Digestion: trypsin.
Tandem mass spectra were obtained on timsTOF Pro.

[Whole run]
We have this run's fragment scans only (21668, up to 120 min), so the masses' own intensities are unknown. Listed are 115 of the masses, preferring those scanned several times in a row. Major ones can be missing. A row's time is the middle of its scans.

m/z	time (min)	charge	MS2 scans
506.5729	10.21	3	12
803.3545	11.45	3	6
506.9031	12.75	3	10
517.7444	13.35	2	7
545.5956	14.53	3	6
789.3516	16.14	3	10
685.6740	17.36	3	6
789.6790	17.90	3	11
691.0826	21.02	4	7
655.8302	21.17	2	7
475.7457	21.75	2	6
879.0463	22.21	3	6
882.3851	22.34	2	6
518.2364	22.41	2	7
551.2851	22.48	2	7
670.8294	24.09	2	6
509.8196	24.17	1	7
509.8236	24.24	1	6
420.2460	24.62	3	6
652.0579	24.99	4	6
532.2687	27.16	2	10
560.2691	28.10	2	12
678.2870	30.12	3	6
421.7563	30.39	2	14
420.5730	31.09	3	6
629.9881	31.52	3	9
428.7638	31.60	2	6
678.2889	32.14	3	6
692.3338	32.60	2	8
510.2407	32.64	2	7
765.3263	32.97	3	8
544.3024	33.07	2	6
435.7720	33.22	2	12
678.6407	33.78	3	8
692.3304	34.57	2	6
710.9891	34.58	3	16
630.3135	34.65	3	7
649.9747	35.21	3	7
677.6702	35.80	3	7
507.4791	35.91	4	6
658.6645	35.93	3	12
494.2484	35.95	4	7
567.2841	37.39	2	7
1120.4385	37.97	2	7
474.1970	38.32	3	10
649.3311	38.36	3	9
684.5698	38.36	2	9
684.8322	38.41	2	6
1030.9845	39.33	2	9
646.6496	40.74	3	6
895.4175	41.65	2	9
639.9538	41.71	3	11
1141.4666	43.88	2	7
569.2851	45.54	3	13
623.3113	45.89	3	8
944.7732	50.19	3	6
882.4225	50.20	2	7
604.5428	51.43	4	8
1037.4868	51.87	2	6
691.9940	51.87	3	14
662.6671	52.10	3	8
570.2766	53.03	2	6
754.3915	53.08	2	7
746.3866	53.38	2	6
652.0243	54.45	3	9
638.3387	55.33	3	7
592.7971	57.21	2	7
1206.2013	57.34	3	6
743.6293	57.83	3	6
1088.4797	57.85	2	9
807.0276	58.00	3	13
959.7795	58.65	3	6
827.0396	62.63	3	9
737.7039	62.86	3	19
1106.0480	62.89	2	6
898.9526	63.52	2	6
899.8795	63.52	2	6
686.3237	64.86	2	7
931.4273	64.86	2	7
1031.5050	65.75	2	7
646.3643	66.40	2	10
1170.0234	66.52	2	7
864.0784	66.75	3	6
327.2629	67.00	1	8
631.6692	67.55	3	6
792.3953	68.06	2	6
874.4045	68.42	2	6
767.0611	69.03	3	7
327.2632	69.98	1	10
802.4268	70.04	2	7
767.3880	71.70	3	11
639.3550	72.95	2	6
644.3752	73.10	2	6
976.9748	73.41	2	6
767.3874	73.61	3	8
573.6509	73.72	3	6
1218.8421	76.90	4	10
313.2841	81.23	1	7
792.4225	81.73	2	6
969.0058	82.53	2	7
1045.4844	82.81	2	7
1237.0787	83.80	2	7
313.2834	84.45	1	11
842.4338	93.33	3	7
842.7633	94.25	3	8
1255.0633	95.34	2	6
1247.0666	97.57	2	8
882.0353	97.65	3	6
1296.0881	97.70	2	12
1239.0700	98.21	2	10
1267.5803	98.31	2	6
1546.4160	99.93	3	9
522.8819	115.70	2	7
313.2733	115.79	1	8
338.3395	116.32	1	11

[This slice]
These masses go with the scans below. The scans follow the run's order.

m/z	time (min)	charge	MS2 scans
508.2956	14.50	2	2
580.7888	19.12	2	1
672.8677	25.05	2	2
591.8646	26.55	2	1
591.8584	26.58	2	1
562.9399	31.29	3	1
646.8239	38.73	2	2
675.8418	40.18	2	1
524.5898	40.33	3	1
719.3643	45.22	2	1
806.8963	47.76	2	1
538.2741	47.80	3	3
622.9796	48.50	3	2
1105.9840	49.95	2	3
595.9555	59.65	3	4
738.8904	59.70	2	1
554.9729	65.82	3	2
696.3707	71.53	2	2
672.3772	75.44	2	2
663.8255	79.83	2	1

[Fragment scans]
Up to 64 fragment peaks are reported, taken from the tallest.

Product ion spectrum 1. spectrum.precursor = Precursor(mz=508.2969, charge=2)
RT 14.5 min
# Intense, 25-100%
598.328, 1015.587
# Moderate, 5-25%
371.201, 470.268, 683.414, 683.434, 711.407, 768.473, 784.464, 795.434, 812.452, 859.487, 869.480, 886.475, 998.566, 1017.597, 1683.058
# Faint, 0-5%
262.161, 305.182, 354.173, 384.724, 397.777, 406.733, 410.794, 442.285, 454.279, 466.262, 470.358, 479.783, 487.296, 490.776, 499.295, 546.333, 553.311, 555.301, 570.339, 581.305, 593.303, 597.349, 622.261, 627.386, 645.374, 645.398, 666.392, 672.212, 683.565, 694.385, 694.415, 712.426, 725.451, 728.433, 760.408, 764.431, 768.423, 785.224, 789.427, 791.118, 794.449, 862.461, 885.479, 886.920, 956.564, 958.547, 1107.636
Assigned peaks:
* 305.182 = y3
* 546.333 = y5
* 645.398 = y6
* 760.408 = y7
* 859.487 = y8
* 371.201 = b3
* 470.268 = b4
* 598.328 = b5
* 711.407 = b6
* 812.452 = b7
* 406.733 = b7 2+
* 869.480 = b8
* 627.386 = y6-H2O
* 354.173 = b3-NH3
* 581.305 = b5-NH3
* 694.385 = b6-NH3
* 794.449 = b7-H2O
* 795.434 = b7-NH3
* 683.414 = a6
* 784.464 = a7
* 499.295 = prec-H2O 2+
* 1015.587 = prec
Proposed sequence: RVDVQITGK
Estimated confidence: confident

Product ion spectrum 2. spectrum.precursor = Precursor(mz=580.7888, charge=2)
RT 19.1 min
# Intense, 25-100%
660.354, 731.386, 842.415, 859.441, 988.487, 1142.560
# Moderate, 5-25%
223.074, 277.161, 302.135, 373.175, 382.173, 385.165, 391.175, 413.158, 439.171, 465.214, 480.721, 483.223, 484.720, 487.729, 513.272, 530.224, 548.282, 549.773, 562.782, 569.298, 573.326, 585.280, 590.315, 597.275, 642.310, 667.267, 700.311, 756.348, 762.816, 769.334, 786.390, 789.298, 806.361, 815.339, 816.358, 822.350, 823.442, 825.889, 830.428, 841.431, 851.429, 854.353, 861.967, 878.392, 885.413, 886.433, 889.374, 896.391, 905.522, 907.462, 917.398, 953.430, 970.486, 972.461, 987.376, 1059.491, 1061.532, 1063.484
Assigned peaks: none made
Proposed sequence: unassigned

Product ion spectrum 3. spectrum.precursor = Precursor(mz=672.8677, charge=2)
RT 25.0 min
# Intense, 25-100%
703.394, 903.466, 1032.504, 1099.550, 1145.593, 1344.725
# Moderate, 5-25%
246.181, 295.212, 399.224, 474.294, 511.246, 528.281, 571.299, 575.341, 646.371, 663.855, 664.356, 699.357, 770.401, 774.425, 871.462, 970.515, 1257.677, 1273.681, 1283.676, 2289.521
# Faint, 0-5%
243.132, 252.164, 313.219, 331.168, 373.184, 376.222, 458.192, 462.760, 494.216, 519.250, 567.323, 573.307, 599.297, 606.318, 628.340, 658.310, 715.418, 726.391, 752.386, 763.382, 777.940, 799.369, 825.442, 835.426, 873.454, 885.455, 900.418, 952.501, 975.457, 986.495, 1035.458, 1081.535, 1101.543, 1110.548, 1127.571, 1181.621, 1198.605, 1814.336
Assigned peaks:
* 575.341 = y5
* 646.371 = y6
* 703.394 = y7
* 774.425 = y8
* 903.466 = y9
* 1032.504 = y10
* 1145.593 = y11
* 573.307 = y11 2+
* 313.219 = b3
* 571.299 = b5
* 699.357 = b7
* 770.401 = b8
* 1198.605 = b12
* 885.455 = y9-H2O
* 1127.571 = y11-H2O
* 295.212 = b3-H2O
* 752.386 = b8-H2O
* 663.855 = prec-H2O 2+
* 664.356 = prec-NH3 2+
* 1344.725 = prec
* 243.132 = int(LE)
Proposed sequence: KALEEAGASVELK
Estimated confidence: fairly confident

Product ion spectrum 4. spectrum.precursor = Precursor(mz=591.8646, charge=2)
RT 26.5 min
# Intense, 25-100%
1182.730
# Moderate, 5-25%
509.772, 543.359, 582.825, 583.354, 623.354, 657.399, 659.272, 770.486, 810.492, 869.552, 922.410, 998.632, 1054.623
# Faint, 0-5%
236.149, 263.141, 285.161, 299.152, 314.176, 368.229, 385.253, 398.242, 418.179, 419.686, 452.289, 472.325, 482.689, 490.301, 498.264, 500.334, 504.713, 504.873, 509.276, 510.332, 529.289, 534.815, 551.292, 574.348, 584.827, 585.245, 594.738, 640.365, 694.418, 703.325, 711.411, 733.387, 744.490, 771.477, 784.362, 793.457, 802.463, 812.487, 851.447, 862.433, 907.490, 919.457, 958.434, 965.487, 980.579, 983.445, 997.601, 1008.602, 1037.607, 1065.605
Assigned peaks:
* 472.325 = y4
* 543.359 = y5
* 657.399 = y6
* 770.486 = y7
* 869.552 = y8
* 997.601 = y9
* 1054.623 = y10
* 314.176 = b3
* 640.365 = b6
* 711.411 = b7
* 810.492 = b8
* 1008.602 = b10
* 980.579 = y9-NH3
* 1037.607 = y10-NH3
* 623.354 = b6-NH3
* 793.457 = b8-NH3
* 583.354 = prec-NH3 2+
* 1182.730 = prec
Proposed sequence: KGQVLNAVVVR
Estimated confidence: confident

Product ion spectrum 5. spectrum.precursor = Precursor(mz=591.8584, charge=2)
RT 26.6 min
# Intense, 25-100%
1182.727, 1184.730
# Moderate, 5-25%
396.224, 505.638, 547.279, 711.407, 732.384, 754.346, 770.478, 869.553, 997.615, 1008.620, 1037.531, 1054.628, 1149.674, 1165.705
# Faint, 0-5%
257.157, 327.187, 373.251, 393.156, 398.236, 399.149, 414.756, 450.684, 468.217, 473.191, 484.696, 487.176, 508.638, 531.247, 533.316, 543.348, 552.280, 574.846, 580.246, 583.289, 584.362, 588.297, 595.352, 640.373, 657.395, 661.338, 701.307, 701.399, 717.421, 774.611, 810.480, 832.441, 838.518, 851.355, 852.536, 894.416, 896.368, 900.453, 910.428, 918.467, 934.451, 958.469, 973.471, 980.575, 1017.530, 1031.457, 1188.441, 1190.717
The same precursor as scan 4 and at about the same time. Shared peaks include that scan's b8, b10, y5, y6, y7, y8, y9 and y10.
Assigned peaks:
* 373.251 = y3
* 543.348 = y5
* 657.395 = y6
* 770.478 = y7
* 869.553 = y8
* 997.615 = y9
* 1054.628 = y10
* 640.373 = b6
* 711.407 = b7
* 810.480 = b8
* 1008.620 = b10
* 257.157 = y2-NH3
* 852.536 = y8-NH3
* 980.575 = y9-NH3
* 396.224 = b4-NH3
* 1182.727 = prec
* 398.236 = int(GQVL)
Proposed sequence: KGQVLNAVVVR
Estimated confidence: fairly confident

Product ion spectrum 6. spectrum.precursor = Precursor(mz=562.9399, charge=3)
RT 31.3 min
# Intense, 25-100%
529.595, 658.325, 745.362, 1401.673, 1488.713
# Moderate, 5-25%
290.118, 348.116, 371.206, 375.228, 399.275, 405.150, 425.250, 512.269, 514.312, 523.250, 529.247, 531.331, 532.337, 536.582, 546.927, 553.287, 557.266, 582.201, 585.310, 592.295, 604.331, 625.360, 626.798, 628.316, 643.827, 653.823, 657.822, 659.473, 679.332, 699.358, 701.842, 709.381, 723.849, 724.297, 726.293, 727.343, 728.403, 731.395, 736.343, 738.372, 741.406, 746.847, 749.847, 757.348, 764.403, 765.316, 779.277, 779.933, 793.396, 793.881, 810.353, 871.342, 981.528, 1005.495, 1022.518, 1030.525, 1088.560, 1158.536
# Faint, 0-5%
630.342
Assigned peaks:
* 531.331 = y4
* 1022.518 = y8
* 657.822 = y10 2+
* 1401.673 = y11
* 1488.713 = y12
* 793.396 = y13 2+
* 514.312 = y4-NH3
* 728.403 = y6-NH3
* 1005.495 = y8-NH3
* 736.343 = y12-NH3 2+
* 557.266 = prec-NH3 3+
Proposed sequence: TPSSYEYNVDVTRR
Estimated confidence: fairly confident

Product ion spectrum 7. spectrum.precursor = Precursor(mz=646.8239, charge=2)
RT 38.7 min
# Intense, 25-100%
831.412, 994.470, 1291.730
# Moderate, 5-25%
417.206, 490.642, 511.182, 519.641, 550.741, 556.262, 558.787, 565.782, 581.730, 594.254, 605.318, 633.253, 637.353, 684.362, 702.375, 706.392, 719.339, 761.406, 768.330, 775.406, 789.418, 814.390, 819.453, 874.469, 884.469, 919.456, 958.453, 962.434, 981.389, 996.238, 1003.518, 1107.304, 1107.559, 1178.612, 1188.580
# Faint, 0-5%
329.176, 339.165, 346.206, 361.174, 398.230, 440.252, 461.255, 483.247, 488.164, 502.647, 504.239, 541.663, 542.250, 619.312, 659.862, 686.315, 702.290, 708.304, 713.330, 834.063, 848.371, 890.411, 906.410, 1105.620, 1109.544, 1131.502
Assigned peaks:
* 346.206 = y3
* 702.375 = y6
* 831.412 = y7
* 994.470 = y8
* 1107.559 = y9
* 1178.612 = y10
* 329.176 = y3-NH3
* 684.362 = y6-H2O
* 814.390 = y7-NH3
* 702.290 = b6-H2O
Proposed sequence: NAIYEEINQAK
Estimated confidence: confident

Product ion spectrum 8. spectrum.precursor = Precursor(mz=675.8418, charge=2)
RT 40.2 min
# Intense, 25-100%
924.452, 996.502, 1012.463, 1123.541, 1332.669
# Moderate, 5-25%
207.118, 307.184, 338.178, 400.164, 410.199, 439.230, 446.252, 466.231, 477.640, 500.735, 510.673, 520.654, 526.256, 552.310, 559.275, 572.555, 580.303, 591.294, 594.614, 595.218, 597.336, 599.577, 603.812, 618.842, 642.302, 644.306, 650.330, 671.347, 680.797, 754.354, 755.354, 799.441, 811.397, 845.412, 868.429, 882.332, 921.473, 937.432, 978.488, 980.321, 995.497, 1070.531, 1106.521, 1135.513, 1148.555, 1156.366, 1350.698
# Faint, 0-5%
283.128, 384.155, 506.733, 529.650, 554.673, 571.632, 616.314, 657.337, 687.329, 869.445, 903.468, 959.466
Assigned peaks:
* 591.294 = y5
* 754.354 = y6
* 924.452 = y8
* 995.497 = y9
* 1123.541 = y10
* 597.336 = b6
* 978.488 = y9-NH3
* 1106.521 = y10-NH3
* 338.178 = b3-H2O
* 410.199 = b4-NH3
* 466.231 = b5-H2O
* 580.303 = b6-NH3
* 959.466 = b9-NH3
Proposed sequence: QVQAGIYSEIDK
Estimated confidence: fairly confident

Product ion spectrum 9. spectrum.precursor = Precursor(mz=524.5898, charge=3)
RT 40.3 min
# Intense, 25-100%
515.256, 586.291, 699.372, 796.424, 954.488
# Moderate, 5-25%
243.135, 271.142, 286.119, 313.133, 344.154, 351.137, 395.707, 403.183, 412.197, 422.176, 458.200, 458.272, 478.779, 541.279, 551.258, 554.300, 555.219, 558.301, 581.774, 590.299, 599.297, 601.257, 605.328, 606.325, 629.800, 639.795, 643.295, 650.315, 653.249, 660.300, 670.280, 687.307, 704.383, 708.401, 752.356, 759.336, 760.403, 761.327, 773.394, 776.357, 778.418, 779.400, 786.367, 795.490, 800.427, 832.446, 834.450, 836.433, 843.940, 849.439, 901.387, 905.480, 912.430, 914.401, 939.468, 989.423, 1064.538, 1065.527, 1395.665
Assigned peaks:
* 515.256 = y5
* 586.291 = y6
* 699.372 = y7
* 796.424 = y8
* 954.488 = y10
* 599.297 = y12 2+
* 776.357 = b7
* 778.418 = y8-H2O
* 779.400 = y8-NH3
* 849.439 = y9-H2O
* 1064.538 = y11-H2O
* 1065.527 = y11-NH3
* 590.299 = y12-H2O 2+
* 601.257 = b5-NH3
* 687.307 = b6-H2O
* 759.336 = b7-NH3
Proposed sequence: NFLDQSAPLASGSHK
Estimated confidence: fairly confident

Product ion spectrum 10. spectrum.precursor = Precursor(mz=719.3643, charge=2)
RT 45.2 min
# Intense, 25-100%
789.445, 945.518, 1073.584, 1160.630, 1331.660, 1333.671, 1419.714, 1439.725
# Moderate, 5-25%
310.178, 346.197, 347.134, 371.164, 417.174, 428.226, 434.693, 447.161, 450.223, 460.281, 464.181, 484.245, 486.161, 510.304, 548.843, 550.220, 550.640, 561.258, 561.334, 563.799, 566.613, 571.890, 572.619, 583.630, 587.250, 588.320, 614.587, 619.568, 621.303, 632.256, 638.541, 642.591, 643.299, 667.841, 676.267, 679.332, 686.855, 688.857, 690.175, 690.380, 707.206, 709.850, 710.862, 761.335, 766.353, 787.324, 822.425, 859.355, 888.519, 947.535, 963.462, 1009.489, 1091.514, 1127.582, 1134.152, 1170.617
Assigned peaks:
* 460.281 = y4
* 561.334 = y5
* 690.380 = y6
* 789.445 = y7
* 888.519 = y8
* 945.518 = y9
* 1073.584 = y10
* 1160.630 = y11
* 550.220 = b5
* 347.134 = b3-H2O
* 632.256 = b6-NH3
* 710.862 = prec-NH3 2+
Proposed sequence: NYSQGVVETLATR
Estimated confidence: confident

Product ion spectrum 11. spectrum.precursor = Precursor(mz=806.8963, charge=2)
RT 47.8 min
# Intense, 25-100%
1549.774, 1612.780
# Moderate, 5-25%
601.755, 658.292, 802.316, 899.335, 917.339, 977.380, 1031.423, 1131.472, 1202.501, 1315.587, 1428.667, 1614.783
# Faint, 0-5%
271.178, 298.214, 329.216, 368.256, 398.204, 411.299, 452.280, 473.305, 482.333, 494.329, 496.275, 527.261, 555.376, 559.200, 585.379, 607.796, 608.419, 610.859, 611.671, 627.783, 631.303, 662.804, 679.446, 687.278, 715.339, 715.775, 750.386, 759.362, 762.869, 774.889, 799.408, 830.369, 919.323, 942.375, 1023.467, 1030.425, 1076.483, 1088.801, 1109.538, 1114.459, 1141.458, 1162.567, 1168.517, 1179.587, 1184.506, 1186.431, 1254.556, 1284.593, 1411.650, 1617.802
Assigned peaks:
* 527.261 = y4
* 687.278 = y5
* 802.316 = y6
* 917.339 = y7
* 1030.425 = y8
* 1131.472 = y9
* 1202.501 = y10
* 601.755 = y10 2+
* 1315.587 = y11
* 658.292 = y11 2+
* 1428.667 = y12
* 298.214 = b3
* 411.299 = b4
* 482.333 = b5
* 899.335 = y7-H2O
* 1114.459 = y9-NH3
* 1184.506 = y10-H2O
* 1411.650 = y12-NH3
* 762.869 = y13-NH3 2+
Proposed sequence: ALIIATLDDC[+57.0215]EHNK
Estimated confidence: confident

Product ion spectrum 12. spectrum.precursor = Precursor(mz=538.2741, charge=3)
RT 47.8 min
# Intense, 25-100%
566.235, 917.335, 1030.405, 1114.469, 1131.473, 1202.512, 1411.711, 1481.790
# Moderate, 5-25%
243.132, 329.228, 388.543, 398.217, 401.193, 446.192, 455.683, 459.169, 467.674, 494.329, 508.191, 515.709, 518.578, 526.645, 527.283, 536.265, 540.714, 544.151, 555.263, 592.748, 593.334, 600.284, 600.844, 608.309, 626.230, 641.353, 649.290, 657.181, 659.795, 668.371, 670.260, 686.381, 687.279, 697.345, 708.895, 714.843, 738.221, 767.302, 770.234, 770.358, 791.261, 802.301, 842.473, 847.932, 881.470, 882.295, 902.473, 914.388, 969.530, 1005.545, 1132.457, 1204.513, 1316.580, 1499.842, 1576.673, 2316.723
Same neutral mass as scan 11, at another charge and at about the same time. The peaks in common include that scan's y5, y6, y7, y8, y9 and y10.
Assigned peaks:
* 398.217 = y3
* 687.279 = y5
* 802.301 = y6
* 917.335 = y7
* 459.169 = y7 2+
* 1030.405 = y8
* 515.709 = y8 2+
* 1131.473 = y9
* 566.235 = y9 2+
* 1202.512 = y10
* 714.843 = y12 2+
* 670.260 = y5-NH3
* 1114.469 = y9-NH3
* 592.748 = y10-H2O 2+
* 649.290 = y11-H2O 2+
Proposed sequence: ALIIATLDDC[+57.0215]EHNK
Estimated confidence: confident

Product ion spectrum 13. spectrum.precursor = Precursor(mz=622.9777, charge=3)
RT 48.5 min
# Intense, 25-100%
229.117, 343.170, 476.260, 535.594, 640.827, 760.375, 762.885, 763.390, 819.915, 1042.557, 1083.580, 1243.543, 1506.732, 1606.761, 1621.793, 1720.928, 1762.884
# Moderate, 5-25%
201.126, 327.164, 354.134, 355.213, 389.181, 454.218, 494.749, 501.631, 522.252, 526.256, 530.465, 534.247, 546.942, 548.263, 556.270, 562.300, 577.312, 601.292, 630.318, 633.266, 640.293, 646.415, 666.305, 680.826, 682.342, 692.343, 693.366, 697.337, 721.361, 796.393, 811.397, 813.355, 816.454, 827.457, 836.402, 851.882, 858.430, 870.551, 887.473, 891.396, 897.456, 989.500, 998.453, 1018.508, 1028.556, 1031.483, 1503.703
Assigned peaks:
* 476.260 = y4
* 577.312 = y5
* 827.457 = y7
* 1042.557 = y10
* 640.827 = y12 2+
* 762.885 = y14 2+
* 819.915 = y15 2+
* 546.942 = y15 3+
* 229.117 = b2
* 697.337 = y6-NH3
* 1506.732 = y14-H2O
* 1621.793 = y15-NH3
* 811.397 = y15-NH3 2+
* 201.126 = a2
* 763.390 = y14 2+ 13C
Proposed sequence: DINPFTHGSAIHTDITK
Estimated confidence: fairly confident

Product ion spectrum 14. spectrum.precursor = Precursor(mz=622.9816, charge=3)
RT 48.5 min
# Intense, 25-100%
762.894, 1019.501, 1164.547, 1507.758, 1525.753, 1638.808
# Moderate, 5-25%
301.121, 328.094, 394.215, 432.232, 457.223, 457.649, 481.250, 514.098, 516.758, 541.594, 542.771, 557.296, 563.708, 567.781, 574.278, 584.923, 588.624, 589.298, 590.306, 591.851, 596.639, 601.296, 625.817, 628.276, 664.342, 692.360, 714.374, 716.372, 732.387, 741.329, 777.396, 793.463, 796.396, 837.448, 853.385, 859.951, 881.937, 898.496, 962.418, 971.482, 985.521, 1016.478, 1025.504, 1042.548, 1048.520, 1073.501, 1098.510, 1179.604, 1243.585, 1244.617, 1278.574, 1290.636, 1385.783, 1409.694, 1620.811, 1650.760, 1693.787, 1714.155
Assigned peaks:
* 714.374 = y6
* 898.496 = y8
* 985.521 = y9
* 1042.548 = y10
* 1179.604 = y11
* 590.306 = y11 2+
* 762.894 = y14 2+
* 1638.808 = y15
* 1409.694 = y13-H2O
* 1507.758 = y14-NH3
* 1620.811 = y15-H2O
Proposed sequence: DINPFTHGSAIHTDITK
Estimated confidence: confident

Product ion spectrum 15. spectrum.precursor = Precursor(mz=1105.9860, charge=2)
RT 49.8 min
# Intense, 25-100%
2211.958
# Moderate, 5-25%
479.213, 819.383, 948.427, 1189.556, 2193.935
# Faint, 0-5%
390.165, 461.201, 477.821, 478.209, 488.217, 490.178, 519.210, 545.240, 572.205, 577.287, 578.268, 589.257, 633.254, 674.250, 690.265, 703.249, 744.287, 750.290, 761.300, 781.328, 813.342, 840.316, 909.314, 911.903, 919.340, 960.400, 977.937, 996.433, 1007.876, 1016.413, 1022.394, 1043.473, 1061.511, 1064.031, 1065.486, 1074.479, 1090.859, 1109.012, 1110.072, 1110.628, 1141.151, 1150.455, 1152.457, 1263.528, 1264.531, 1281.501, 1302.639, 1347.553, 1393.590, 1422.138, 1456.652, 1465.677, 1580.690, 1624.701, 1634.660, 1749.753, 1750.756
Assigned peaks:
* 478.209 = y4
* 819.383 = y7
* 948.427 = y8
* 1061.511 = y9
* 1189.556 = y10
* 1302.639 = y11
* 1750.756 = y15
* 390.165 = b3
* 461.201 = b4
* 589.257 = b6
* 909.314 = b8
* 1022.394 = b9
* 1150.455 = b10
* 1263.528 = b11
* 1634.660 = b14
* 1043.473 = y9-H2O
* 1264.531 = b11 13C
Proposed sequence: M[+15.9949]IEAGAC[+57.0215]C[+57.0215]IQIENQVSDEK
Estimated confidence: confident

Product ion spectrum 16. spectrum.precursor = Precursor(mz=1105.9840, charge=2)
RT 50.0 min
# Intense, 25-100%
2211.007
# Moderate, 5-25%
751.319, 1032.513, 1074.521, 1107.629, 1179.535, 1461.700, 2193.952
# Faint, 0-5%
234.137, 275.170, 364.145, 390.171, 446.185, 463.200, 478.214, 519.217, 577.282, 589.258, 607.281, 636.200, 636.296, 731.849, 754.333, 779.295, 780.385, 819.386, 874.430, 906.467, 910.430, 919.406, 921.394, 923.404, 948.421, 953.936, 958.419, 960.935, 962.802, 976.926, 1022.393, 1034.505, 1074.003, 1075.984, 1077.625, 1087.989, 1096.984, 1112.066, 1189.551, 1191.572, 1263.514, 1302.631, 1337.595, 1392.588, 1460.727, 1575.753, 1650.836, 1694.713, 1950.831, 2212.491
The same precursor as scan 15 and at about the same time. Shared peaks include scan 15's b3, b6, b9, y4, y7, y8, y10 and y11.
Assigned peaks:
* 478.214 = y4
* 577.282 = y5
* 819.386 = y7
* 948.421 = y8
* 1189.551 = y10
* 1302.631 = y11
* 731.849 = y12 2+
* 1950.831 = y17
* 390.171 = b3
* 589.258 = b6
* 1022.393 = b9
* 1392.588 = b12
* 1096.984 = prec-H2O 2+
Proposed sequence: M[+15.9949]IEAGAC[+57.0215]C[+57.0215]IQIENQVSDEK
Estimated confidence: fairly confident
Looks chimeric with: AYASSGVDPAIM[+15.9949]GTGPIC[+57.0215]ATQK [z=2] - y2 275.170, y5 607.281, b7 636.296, b8 751.319, b10 919.406, y10 1032.513, b12 1179.535, b14 1337.595

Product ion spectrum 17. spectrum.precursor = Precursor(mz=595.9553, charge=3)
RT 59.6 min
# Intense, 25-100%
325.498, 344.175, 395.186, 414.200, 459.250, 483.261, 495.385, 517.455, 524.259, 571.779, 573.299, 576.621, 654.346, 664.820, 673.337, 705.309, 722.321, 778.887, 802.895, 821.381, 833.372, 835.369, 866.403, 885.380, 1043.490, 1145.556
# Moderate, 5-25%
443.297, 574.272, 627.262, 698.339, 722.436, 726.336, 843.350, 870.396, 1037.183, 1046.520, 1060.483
Assigned peaks:
* 459.250 = y3
* 574.272 = y4
* 673.337 = y5
* 833.372 = y6
* 1043.490 = y8
* 571.779 = y9 2+
* 664.820 = y11 2+
* 344.175 = b3
* 627.262 = b6-NH3
* 726.336 = b7-NH3
* 722.321 = int(PLC[+57.0215]VDH)
Proposed sequence: ETLNADVPLC[+57.0215]VDHFR
Estimated confidence: confident

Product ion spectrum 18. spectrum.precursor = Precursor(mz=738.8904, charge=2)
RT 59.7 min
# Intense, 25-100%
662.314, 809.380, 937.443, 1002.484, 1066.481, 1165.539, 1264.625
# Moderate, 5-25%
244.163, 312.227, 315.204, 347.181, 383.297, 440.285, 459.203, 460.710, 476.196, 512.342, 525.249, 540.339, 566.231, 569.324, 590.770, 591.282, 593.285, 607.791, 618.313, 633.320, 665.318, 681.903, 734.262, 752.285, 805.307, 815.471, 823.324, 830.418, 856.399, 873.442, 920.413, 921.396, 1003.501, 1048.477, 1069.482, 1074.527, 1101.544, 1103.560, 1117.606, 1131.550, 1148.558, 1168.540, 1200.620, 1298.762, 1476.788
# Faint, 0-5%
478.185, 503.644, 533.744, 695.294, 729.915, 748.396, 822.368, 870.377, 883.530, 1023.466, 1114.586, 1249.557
Assigned peaks:
* 244.163 = y2
* 315.204 = y3
* 591.282 = y5
* 662.314 = y6
* 809.380 = y7
* 937.443 = y8
* 1066.481 = y9
* 533.744 = y9 2+
* 1165.539 = y10
* 1264.625 = y11
* 312.227 = b3
* 540.339 = b5
* 815.471 = b7
* 873.442 = y8-CH4SO
* 920.413 = y8-NH3
* 460.710 = y8-NH3 2+
* 1002.484 = y9-CH4SO
* 1048.477 = y9-H2O
* 1200.620 = y11-CH4SO
* 512.342 = a5
Proposed sequence: LVVVEQFAM[+15.9949]EAPK
Estimated confidence: confident

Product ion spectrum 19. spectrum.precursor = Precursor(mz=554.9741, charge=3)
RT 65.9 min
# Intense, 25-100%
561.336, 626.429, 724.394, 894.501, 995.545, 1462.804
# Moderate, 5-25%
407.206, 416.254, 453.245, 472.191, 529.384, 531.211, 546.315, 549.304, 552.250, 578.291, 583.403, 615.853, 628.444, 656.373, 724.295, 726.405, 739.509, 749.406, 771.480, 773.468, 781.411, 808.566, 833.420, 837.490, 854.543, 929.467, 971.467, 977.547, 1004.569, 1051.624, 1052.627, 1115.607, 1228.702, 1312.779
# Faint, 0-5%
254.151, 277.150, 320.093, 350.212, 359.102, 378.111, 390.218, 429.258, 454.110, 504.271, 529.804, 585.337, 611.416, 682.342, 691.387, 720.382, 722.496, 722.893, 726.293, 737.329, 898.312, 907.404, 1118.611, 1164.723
Assigned peaks:
* 529.384 = y4
* 626.429 = y5
* 739.509 = y6
* 854.543 = y7
* 529.804 = y9 2+
* 1115.607 = y10
* 1228.702 = y11
* 1462.804 = y13
* 722.496 = y6-NH3
* 1051.624 = y10-CH4SO
* 722.893 = y13-H2O 2+
* 549.304 = prec-NH3 3+
* 1052.627 = y10-CH4SO 13C
Proposed sequence: TVSFIGGM[+15.9949]DIPLIRK
Estimated confidence: confident

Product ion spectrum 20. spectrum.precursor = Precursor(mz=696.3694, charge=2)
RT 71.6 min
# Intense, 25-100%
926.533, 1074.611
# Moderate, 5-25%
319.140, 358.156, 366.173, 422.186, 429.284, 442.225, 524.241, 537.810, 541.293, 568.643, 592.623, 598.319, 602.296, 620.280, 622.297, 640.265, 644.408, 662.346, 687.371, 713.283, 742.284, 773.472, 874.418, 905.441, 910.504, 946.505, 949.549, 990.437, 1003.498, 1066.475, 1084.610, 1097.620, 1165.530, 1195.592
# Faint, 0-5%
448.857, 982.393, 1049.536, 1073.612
Assigned peaks:
* 644.408 = y6
* 926.533 = y9
* 1073.612 = y10
* 319.140 = b3
* 620.280 = b6
* 687.371 = prec-H2O 2+
Proposed sequence: GNFFPGQVISIGR
Estimated confidence: fairly confident

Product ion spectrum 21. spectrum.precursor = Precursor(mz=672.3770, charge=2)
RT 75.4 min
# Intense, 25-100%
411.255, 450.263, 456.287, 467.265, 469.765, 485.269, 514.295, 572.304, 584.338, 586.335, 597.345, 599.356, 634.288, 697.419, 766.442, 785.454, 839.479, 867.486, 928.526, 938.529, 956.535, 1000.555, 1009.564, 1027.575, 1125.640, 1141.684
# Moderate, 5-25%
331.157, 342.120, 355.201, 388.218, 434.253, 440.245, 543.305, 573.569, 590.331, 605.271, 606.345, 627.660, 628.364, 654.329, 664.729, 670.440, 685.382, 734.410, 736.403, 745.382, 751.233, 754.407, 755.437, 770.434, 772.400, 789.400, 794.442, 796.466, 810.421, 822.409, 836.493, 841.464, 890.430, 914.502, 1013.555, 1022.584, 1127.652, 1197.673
Assigned peaks:
* 388.218 = y4
* 456.287 = b5
* 584.338 = b7
* 697.419 = b8
* 956.535 = b11
* 1027.575 = b12
* 1197.673 = b14
* 766.442 = b9-H2O
* 867.486 = b10-H2O
* 938.529 = b11-H2O
* 1009.564 = b12-H2O
* 331.157 = int(STAA)
Proposed sequence: VSGVLGALSTAAVAQ
Estimated confidence: fairly confident

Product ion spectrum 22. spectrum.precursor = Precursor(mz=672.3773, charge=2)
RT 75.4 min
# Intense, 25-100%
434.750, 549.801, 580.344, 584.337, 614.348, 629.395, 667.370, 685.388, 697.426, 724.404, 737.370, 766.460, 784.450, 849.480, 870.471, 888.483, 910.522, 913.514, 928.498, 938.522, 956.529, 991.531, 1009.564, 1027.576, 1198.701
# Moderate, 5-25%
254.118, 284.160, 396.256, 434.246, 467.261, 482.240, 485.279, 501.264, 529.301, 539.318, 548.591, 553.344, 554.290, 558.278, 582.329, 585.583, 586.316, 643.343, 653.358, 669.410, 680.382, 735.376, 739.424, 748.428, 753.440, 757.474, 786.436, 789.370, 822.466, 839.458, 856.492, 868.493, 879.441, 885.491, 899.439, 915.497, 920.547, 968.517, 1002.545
Same precursor as scan 21 and at about the same time. The peaks in common include that scan's b7, b8, b11 and b12.
Assigned peaks:
* 888.483 = y10
* 584.337 = b7
* 697.426 = b8
* 784.450 = b9
* 885.491 = b10
* 956.529 = b11
* 1027.576 = b12
* 870.471 = y10-H2O
* 766.460 = b9-H2O
* 938.522 = b11-H2O
* 1009.564 = b12-H2O
Proposed sequence: VSGVLGALSTAAVAQ
Estimated confidence: confident

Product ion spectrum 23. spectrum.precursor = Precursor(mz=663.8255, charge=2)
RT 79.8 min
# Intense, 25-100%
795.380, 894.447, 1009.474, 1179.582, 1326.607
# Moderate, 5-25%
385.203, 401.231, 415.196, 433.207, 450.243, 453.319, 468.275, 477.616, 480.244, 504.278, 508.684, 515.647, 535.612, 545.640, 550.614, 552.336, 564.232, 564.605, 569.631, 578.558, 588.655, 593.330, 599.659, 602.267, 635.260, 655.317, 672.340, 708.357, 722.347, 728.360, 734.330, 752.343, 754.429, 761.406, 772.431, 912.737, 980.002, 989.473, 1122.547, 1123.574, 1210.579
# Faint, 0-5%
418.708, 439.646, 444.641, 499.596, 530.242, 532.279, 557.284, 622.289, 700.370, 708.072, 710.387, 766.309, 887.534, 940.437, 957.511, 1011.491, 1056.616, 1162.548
Assigned peaks:
* 480.244 = y4
* 593.330 = y5
* 708.357 = y6
* 795.380 = y7
* 894.447 = y8
* 1009.474 = y9
* 1122.547 = y10
* 1179.582 = y11
* 433.207 = b4
* 532.279 = b5
* 734.330 = b7
* 415.196 = b4-H2O
* 1162.548 = b11-H2O
* 504.278 = a5
* 655.317 = prec-NH3 2+
* 385.203 = int(GLDV)
Proposed sequence: FGLDVSDLEGFK
Estimated confidence: confident

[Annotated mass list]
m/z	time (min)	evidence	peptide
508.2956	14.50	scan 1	RVDVQITGK
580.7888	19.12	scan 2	not assigned
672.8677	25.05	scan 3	KALEEAGASVELK
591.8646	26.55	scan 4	KGQVLNAVVVR
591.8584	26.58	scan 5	KGQVLNAVVVR
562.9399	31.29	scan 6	TPSSYEYNVDVTRR
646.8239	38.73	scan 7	NAIYEEINQAK
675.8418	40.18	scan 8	QVQAGIYSEIDK
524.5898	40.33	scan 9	NFLDQSAPLASGSHK
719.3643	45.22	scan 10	NYSQGVVETLATR
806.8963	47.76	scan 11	ALIIATLDDC[+57.0215]EHNK
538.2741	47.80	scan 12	ALIIATLDDC[+57.0215]EHNK
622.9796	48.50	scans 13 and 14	DINPFTHGSAIHTDITK
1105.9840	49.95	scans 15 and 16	M[+15.9949]IEAGAC[+57.0215]C[+57.0215]IQIENQVSDEK
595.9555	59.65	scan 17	ETLNADVPLC[+57.0215]VDHFR
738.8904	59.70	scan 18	LVVVEQFAM[+15.9949]EAPK
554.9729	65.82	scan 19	TVSFIGGM[+15.9949]DIPLIRK
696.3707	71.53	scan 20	GNFFPGQVISIGR
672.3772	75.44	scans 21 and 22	VSGVLGALSTAAVAQ
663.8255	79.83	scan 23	FGLDVSDLEGFK